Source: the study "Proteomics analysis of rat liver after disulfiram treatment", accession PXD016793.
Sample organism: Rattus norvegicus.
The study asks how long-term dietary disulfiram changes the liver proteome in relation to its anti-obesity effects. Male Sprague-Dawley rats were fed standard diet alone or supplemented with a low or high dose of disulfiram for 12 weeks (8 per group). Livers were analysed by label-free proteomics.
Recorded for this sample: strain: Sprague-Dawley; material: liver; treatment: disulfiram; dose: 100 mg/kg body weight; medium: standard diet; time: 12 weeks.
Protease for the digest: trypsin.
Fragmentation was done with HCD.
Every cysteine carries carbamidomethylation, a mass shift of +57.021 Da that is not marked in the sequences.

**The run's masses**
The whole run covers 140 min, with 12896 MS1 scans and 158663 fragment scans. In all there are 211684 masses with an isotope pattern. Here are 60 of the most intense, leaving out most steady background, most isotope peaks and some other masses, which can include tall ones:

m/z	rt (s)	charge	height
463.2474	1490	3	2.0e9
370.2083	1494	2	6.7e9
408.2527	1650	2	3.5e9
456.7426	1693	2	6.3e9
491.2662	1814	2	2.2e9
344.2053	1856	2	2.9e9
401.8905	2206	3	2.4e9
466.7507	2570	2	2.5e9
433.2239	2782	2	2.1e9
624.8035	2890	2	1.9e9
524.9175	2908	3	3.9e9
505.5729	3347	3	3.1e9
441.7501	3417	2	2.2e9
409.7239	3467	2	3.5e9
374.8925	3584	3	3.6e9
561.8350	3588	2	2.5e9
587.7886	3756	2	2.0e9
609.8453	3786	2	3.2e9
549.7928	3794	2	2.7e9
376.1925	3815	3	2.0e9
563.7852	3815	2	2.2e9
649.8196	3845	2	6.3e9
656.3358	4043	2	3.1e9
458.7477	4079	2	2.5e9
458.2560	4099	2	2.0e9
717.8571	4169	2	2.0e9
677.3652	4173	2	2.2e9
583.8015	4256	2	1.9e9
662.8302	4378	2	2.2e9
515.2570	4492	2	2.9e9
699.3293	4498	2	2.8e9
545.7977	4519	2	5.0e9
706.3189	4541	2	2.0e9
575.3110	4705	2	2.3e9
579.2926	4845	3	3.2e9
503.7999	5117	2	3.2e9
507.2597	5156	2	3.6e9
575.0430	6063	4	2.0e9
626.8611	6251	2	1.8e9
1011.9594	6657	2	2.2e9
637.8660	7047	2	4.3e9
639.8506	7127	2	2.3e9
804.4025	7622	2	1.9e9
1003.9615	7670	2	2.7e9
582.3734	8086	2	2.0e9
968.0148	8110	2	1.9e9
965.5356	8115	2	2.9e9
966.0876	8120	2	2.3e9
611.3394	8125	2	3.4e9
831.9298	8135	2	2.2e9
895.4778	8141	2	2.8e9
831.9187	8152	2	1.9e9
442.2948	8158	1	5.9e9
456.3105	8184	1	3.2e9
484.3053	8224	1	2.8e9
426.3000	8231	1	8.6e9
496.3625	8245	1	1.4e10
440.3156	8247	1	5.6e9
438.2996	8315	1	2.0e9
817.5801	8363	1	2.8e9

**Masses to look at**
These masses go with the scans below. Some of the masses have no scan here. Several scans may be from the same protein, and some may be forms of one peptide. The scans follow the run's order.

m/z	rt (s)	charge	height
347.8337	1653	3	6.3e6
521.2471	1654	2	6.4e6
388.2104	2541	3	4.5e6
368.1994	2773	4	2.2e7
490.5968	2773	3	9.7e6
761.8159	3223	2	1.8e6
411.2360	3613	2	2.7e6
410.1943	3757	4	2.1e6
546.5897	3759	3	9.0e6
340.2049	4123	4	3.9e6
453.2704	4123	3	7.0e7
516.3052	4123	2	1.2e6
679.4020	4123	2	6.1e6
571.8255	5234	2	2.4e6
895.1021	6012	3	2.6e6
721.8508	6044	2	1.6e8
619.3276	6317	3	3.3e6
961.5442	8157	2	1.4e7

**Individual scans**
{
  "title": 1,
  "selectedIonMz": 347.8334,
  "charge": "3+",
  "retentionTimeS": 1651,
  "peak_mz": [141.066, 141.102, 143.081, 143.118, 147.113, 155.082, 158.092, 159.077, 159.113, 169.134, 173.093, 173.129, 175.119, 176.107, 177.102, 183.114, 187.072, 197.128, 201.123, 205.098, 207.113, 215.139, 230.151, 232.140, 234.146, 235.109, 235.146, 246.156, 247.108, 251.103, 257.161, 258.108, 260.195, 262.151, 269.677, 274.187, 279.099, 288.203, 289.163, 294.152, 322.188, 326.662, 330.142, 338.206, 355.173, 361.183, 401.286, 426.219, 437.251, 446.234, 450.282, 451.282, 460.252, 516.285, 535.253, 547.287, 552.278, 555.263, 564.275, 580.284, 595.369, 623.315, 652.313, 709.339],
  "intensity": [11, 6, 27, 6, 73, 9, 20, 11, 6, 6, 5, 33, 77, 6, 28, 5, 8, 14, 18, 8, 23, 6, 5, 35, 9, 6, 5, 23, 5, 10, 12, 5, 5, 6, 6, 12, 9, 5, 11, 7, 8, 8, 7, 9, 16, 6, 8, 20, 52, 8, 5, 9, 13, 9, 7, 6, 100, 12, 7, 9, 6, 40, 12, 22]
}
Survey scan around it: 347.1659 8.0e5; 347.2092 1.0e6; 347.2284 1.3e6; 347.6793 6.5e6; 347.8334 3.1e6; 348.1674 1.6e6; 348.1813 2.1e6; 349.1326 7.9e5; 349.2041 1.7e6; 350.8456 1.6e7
Candidate: GAGFGPEHNR
How sure: 99%
Ion assignments: 158.092 a3; 175.119 y1; 289.163 y2; 326.662 y5^2+; 355.173 y6^2+; 426.219 y3; 555.263 y4; 652.313 y5; 709.339 y6

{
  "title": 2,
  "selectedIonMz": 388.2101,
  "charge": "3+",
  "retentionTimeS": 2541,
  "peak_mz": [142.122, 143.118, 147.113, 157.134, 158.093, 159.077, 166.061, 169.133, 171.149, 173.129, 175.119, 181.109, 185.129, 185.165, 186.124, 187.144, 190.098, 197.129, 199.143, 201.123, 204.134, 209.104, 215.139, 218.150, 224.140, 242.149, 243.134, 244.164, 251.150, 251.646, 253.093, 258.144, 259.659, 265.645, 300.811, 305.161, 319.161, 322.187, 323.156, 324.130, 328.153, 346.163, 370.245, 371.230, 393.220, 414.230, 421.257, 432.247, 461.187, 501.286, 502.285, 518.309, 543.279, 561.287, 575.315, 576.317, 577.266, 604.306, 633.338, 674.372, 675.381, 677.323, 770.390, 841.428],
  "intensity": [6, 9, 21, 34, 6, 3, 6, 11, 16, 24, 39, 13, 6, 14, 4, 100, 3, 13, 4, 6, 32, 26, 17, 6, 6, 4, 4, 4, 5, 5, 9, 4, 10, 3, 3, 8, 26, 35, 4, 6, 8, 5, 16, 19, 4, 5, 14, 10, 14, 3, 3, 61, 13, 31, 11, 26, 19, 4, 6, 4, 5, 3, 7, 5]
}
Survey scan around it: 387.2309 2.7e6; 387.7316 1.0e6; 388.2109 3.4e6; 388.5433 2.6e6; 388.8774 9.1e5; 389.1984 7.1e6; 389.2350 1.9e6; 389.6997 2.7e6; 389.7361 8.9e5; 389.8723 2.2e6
Candidate: ALHAHDPVFR
How sure: 99%
Ion assignments: 157.134 a2; 158.093 y1-NH3; 175.119 y1; 185.129 b2; 259.659 y4^2+; 265.645 b5^2+; 305.161 y2-NH3; 322.187 b3; 323.156 b6^2+; 324.130 int. AHD; 346.163 int. HAH; 393.220 b4; 421.257 y3; 461.187 int. HAHD; 501.286 y4-NH3; 518.309 y4; 633.338 y5; 770.390 y6; 841.428 b8

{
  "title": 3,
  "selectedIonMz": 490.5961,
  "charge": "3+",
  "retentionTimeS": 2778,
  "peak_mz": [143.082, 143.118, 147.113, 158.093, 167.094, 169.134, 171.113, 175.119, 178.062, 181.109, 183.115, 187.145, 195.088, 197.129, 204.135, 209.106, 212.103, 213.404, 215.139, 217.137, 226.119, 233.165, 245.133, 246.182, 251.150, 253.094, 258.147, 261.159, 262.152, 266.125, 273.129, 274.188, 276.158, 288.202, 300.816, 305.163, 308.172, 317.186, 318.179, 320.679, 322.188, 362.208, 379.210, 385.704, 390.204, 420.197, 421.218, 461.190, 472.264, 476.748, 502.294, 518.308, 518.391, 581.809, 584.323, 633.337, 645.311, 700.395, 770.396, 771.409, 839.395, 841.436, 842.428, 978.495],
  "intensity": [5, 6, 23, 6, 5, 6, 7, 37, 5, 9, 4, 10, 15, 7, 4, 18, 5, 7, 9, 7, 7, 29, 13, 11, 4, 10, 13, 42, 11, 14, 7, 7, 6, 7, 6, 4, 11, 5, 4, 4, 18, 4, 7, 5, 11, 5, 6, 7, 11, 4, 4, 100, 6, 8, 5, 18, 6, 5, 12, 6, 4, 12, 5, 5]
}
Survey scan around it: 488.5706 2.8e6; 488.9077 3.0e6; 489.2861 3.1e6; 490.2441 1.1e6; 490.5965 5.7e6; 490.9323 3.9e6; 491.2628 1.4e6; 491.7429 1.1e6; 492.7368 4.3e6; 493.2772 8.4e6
Relative to scan 2, the neutral mass is about 307.16 Da heavier. Recurring here: that scan's y1, y4, y5 and y6.
Candidate: IGHALHAHDPVFR
How sure: 99%
Ion assignments: 143.118 a2; 158.093 y1-NH3; 171.113 b2; 175.119 y1; 266.125 int. GHA; 305.163 y2-NH3; 308.172 b3; 322.188 y2; 379.210 b4; 385.704 y6^2+; 421.218 y7^2+; 461.190 int. HAHD; 476.748 b9^2+; 518.308 y4; 581.809 y10^2+; 633.337 y5; 700.395 b7; 770.396 y6; 841.436 y7; 978.495 y8

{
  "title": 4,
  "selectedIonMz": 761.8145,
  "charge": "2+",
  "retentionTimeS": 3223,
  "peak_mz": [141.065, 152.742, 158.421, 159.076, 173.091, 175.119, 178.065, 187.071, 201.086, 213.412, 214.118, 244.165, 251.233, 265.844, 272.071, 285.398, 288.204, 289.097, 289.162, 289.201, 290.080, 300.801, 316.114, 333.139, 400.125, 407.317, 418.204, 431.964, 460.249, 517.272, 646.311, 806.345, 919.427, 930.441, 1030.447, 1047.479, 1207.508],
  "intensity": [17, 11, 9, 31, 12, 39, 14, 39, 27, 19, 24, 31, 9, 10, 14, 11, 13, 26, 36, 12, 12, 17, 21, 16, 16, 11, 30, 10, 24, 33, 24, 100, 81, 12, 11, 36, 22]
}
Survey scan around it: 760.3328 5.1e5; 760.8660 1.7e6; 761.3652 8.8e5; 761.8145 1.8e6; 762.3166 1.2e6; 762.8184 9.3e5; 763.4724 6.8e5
Candidate: GEECQLCEVENR
How sure: 99%
Ion assignments: 159.076 a2; 175.119 y1; 187.071 b2; 272.071 int. EC-H2O; 289.097 int. CQ; 289.162 y2; 290.080 int. EC; 316.114 b3; 418.204 y3; 517.272 y4; 646.311 y5; 806.345 y6; 919.427 y7; 1047.479 y8; 1207.508 y9

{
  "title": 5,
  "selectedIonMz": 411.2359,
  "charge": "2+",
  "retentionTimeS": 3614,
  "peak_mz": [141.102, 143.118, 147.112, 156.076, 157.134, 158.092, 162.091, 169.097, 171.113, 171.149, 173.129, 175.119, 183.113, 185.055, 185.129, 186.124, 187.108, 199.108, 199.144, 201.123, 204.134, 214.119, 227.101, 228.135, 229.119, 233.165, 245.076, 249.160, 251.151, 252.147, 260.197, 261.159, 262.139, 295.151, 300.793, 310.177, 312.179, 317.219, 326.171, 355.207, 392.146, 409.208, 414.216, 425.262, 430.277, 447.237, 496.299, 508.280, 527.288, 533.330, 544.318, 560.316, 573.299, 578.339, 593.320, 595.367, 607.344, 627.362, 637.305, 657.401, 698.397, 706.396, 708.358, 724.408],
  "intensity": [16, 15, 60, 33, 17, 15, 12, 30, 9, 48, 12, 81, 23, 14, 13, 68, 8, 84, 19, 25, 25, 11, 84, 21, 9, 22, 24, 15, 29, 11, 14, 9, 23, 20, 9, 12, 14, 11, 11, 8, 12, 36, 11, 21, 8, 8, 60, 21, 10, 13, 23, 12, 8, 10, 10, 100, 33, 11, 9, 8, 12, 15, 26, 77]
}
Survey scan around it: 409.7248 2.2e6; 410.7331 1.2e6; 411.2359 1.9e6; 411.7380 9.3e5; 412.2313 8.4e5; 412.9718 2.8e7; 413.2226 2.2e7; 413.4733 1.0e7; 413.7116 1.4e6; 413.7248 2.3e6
Candidate: PEVAIHR
How sure: 95%
Ion assignments: 158.092 y1-NH3; 175.119 y1; 199.108 a2; 227.101 b2; 295.151 y2-NH3; 312.179 y2; 326.171 b3; 425.262 y3; 496.299 y4; 578.339 y5-NH3; 595.367 y5; 706.396 y6-H2O; 724.408 y6

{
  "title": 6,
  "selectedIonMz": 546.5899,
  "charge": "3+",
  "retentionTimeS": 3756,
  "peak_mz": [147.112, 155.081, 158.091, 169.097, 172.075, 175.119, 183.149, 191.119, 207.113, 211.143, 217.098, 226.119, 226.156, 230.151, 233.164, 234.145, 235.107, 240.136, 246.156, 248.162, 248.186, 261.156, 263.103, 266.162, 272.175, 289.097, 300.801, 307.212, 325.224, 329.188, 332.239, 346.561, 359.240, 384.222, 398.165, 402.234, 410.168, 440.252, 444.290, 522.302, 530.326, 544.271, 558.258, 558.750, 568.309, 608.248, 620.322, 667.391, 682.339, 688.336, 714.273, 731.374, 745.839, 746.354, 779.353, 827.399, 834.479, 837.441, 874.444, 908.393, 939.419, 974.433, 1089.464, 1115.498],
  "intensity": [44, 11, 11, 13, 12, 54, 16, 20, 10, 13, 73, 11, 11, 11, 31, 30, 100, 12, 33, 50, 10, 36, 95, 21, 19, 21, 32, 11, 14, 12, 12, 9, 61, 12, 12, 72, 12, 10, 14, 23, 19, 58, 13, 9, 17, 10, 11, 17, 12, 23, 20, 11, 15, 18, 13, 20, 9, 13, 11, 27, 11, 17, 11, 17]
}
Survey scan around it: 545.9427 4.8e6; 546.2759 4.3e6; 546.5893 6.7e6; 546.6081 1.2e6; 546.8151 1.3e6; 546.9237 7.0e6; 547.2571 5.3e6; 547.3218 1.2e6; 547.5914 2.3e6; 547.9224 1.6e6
Candidate: FDFLCQCHKPASK
How sure: 99%
Ion assignments: 147.112 y1; 234.145 y2; 235.107 a2; 263.103 b2; 384.222 y4-H2O; 402.234 y4; 410.168 b3; 530.326 y5; 558.258 y9^2+; 667.391 y6; 688.336 y11^2+; 745.839 y12^2+; 1115.498 y9

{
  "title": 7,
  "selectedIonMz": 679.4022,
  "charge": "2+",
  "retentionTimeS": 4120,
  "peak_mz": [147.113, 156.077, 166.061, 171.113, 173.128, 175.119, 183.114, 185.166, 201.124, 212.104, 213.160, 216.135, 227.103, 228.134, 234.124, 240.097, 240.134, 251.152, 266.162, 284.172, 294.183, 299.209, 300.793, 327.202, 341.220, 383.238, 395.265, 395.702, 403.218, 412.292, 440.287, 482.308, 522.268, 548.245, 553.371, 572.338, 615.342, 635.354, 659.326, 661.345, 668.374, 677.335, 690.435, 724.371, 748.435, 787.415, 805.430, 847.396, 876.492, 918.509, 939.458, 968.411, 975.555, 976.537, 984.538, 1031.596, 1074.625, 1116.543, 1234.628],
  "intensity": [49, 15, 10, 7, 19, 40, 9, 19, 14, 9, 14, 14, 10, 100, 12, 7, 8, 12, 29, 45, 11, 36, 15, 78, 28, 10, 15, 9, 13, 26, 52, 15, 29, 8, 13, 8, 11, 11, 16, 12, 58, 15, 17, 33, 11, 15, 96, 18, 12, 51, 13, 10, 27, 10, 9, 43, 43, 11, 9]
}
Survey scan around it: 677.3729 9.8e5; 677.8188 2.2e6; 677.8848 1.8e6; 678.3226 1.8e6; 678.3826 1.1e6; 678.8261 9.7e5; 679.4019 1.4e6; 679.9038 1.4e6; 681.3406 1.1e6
Candidate: GGLVLIHGEVVHK
How sure: 99%
Ion assignments: 147.113 y1; 171.113 int. GL; 185.166 int. LV-CO; 213.160 int. LV; 228.134 b3; 251.152 int. IH; 266.162 y2-H2O; 284.172 y2; 299.209 a4; 327.202 b4; 383.238 y3; 403.218 y7^2+; 412.292 a5; 440.287 b5; 482.308 y4; 553.371 b6; 668.374 y6; 690.435 b7; 787.415 y7-H2O; 805.430 y7; 876.492 b9; 918.509 y8; 975.555 b10; 1031.596 y9; 1074.625 b11

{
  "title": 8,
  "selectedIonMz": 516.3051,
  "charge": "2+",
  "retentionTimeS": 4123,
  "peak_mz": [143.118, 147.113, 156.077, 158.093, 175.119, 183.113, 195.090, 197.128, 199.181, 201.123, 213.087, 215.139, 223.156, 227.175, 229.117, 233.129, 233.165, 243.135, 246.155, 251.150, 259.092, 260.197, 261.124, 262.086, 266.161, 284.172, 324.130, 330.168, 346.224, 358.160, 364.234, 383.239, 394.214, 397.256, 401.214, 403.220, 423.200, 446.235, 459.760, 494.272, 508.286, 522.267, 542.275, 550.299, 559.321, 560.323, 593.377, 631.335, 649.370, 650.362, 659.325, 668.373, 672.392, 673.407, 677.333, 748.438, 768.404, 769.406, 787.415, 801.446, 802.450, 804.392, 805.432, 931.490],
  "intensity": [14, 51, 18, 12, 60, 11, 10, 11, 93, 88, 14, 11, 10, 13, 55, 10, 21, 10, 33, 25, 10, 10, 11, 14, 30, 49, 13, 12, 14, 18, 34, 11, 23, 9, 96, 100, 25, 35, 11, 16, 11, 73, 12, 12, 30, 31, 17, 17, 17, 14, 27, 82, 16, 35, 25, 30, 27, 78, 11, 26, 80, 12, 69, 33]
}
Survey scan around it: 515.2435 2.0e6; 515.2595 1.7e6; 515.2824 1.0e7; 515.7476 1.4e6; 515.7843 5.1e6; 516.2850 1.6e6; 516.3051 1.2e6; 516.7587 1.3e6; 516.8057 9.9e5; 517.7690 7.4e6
Compared with scan 7, the neutral mass is about 326.19 Da lighter. The two peak together, so the shorter may have broken off the longer in the ion source. Shared peaks include scan 7's y1, y2, y3, y6, y7 and y7^2+. Shifted by that mass: scan 7's b6 to 227.175 (b2 here), b7 to 364.234 (b3 here), b9 to 550.299 (b5 here), b10 to 649.370 (b6 here), b11 to 748.438 (b7 here).
Candidate: LIHGEVVHK
How sure: 99%
Ion assignments: 147.113 y1; 199.181 a2; 227.175 b2; 266.161 y2-H2O; 284.172 y2; 324.130 int. HGE; 346.224 b3-H2O; 364.234 b3; 383.239 y3; 394.214 y7-H2O^2+; 403.220 y7^2+; 423.200 int. HGEV; 459.760 y8^2+; 550.299 b5; 649.370 b6; 650.362 y6-H2O; 668.373 y6; 748.438 b7; 787.415 y7-H2O; 805.432 y7

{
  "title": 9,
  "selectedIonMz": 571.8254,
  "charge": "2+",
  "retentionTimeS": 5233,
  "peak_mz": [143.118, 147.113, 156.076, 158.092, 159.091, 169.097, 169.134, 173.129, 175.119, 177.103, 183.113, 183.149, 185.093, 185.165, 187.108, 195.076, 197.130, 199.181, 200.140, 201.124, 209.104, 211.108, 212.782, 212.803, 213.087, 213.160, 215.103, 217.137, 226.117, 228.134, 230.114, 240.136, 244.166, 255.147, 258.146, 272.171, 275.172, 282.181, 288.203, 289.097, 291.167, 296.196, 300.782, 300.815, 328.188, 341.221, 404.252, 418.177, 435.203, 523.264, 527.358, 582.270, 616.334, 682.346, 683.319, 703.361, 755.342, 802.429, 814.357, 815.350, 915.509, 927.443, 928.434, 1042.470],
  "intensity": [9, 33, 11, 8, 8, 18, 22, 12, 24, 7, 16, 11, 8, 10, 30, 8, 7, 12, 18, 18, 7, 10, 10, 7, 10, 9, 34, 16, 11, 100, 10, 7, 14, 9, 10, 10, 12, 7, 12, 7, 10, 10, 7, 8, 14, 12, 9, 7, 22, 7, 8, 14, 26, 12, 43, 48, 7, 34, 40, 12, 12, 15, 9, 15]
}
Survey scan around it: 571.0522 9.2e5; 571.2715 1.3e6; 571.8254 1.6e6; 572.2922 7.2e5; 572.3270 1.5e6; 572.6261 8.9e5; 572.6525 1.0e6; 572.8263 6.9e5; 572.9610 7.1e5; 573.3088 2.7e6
Candidate: LNIVSPDLSGK
How sure: 99%
Ion assignments: 147.113 y1; 187.108 y2-NH3; 200.140 a2; 211.108 b2-NH3; 228.134 b2; 240.136 int. LSG-H2O; 258.146 int. LSG; 291.167 y3; 341.221 b3; 404.252 y4; 616.334 y6; 703.361 y7; 802.429 y8; 915.509 y9

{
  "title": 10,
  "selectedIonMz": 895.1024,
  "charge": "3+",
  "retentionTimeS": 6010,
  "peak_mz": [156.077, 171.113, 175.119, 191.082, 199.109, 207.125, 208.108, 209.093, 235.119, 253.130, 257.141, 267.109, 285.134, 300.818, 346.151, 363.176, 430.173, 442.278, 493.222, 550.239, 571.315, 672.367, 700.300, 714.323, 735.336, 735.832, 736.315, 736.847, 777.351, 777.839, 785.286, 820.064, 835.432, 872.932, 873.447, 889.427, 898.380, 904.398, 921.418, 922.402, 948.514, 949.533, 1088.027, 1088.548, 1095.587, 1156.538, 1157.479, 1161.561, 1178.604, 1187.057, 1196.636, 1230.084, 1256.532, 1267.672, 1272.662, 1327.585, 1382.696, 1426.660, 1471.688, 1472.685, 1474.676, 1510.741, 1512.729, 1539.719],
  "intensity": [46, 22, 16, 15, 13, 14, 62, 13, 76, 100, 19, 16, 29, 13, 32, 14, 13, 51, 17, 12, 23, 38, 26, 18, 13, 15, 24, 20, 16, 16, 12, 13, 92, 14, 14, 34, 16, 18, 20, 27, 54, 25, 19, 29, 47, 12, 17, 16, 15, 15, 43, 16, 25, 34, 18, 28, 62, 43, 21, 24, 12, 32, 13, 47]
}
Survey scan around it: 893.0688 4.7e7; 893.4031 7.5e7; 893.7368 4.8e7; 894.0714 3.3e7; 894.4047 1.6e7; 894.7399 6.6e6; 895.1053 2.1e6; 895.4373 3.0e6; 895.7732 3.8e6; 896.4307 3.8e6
Candidate: QPHFGGEVSPHQDATFLYTEPLGR
How sure: 99%
Ion assignments: 171.113 int. LG; 175.119 y1; 207.125 int. PH-CO; 208.108 b2-H2O; 209.093 b2-NH3; 235.119 int. PH; 257.141 int. HF-CO; 285.134 int. HF; 346.151 b3-NH3; 363.176 b3; 442.278 y4; 493.222 b4-NH3; 550.239 b5-NH3; 571.315 y5; 672.367 y6; 700.300 b13-NH3^2+; 735.336 b14-H2O^2+; 735.832 b14-NH3^2+; 736.315 b7-NH3; 820.064 y22^3+; 835.432 y7; 872.932 y15^2+; 889.427 precursor-NH3^3+; 921.418 b9-H2O; 922.402 b9-NH3; 948.514 y8; 1095.587 y9; 1196.636 y10; 1267.672 y11; 1382.696 y12; 1510.741 y13

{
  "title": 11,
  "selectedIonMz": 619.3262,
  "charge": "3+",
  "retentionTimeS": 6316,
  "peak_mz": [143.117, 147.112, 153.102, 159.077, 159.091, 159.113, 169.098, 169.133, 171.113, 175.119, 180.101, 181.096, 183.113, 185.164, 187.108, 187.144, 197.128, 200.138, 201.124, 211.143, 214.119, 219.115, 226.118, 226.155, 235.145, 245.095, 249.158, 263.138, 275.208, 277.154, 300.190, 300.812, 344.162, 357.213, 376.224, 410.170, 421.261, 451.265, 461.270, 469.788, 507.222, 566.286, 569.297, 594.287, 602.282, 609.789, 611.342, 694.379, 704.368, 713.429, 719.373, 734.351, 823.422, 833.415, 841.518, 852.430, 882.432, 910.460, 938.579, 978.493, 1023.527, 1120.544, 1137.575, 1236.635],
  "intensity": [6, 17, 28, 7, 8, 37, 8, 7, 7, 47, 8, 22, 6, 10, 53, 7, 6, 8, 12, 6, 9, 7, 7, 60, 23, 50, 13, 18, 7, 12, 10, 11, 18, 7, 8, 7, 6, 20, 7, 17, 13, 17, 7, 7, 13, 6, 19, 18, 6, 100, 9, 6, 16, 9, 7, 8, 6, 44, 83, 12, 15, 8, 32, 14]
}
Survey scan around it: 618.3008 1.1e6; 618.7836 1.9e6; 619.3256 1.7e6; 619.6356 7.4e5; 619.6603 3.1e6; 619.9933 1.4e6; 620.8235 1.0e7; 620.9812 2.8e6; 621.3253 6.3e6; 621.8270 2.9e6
Candidate: PM(+15.99)VYLVNLSEKDYIR
How sure: 90%
Close rivals: P(+15.99)MVYLVNLSEKDYIR (confidence 10%)
Ion assignments for the leading candidate: 175.119 y1; 181.096 b2-CH4SO; 245.095 b2; 344.162 b3; 410.170 int. M(+15.99)VY; 451.265 y3; 507.222 b4; 566.286 y4; 569.297 y9^2+; 694.379 y5; 719.373 b6; 823.422 y6; 833.415 b7; 910.460 y7; 1023.527 y8; 1120.544 y9-NH3; 1137.575 y9; 1236.635 y10

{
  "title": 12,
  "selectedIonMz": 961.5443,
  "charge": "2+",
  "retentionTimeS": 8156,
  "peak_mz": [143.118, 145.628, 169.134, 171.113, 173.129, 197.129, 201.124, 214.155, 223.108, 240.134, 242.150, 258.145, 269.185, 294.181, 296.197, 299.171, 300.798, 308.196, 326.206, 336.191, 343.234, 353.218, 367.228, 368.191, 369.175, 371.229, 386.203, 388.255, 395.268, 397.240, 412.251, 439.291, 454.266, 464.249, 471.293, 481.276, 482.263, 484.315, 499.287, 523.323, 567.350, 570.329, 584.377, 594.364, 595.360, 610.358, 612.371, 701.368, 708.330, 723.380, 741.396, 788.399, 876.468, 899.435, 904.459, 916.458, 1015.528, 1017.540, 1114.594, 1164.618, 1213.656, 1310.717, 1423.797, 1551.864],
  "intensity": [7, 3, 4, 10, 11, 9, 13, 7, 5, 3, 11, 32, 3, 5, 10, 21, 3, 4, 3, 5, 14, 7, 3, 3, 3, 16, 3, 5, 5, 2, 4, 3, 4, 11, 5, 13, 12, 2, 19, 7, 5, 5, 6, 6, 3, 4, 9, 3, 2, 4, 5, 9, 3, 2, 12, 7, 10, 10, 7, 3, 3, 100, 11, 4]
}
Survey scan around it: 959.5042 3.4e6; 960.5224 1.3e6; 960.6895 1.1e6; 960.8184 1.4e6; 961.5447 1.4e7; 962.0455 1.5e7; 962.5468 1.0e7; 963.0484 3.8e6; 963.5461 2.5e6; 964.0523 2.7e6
Candidate: SLGLQIPVVVQSMYIFK
How sure: 99%
Ion assignments: 143.118 int. LG-CO; 169.134 int. PV-CO; 171.113 int. LG; 173.129 a2; 197.129 int. PV; 201.124 b2; 214.155 int. LQ-CO; 240.134 b3-H2O; 242.150 int. LQ; 258.145 b3; 294.181 y2; 296.197 int. PVV; 299.171 int. GLQ; 343.234 a4; 353.218 b4-H2O; 371.229 b4; 395.268 int. PVVV; 471.293 a5; 481.276 b5-H2O; 482.263 b5-NH3; 499.287 b5; 523.323 int. PVVVQ; 570.329 y4; 584.377 a6; 594.364 b6-H2O; 610.358 int. PVVVQS; 612.371 b6; 701.368 y5; 788.399 y6; 899.435 y7-NH3; 916.458 y7; 1015.528 y8; 1114.594 y9; 1213.656 y10; 1310.717 y11; 1423.797 y12; 1551.864 y13

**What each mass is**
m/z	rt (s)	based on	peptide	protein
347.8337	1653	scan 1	GAGFGPEHNR	Ociad2
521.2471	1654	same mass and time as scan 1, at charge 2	GAGFGPEHNR	Ociad2
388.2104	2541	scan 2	ALHAHDPVFR	Phyhd1
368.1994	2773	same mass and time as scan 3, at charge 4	IGHALHAHDPVFR	Phyhd1
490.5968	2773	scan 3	IGHALHAHDPVFR	Phyhd1
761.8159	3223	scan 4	GEECQLCEVENR	Atrn
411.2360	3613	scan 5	PEVAIHR	Rps20
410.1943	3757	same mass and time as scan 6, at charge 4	FDFLCQCHKPASK	Ola1
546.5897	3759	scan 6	FDFLCQCHKPASK	Ola1
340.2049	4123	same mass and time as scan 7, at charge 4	GGLVLIHGEVVHK	Phyhd1
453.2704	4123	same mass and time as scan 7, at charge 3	GGLVLIHGEVVHK	Phyhd1
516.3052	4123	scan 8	LIHGEVVHK	Phyhd1
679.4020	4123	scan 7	GGLVLIHGEVVHK	Phyhd1
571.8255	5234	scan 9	LNIVSPDLSGK	Eng
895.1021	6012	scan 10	QPHFGGEVSPHQDATFLYTEPLGR	Phyhd1
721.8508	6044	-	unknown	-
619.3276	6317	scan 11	PM(+15.99)VYLVNLSEKDYIR (site uncertain)	Ola1
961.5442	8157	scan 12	SLGLQIPVVVQSMYIFK	Phyhd1

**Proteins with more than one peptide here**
- Scans 2, 3, 7, 8, 10 and 12: 6 peptides of Phytanoyl-CoA dioxygenase domain-containing protein 1 (Phyhd1, Q5BJP9). These scans cover residues 103-115, 129-169 and 235-247 of its 291 residues.
- Scans 6 and 11: 2 peptides of Obg-like ATPase 1 (Ola1, A0JPJ7). These scans cover residues 71-83 and 224-238 of its 396 residues.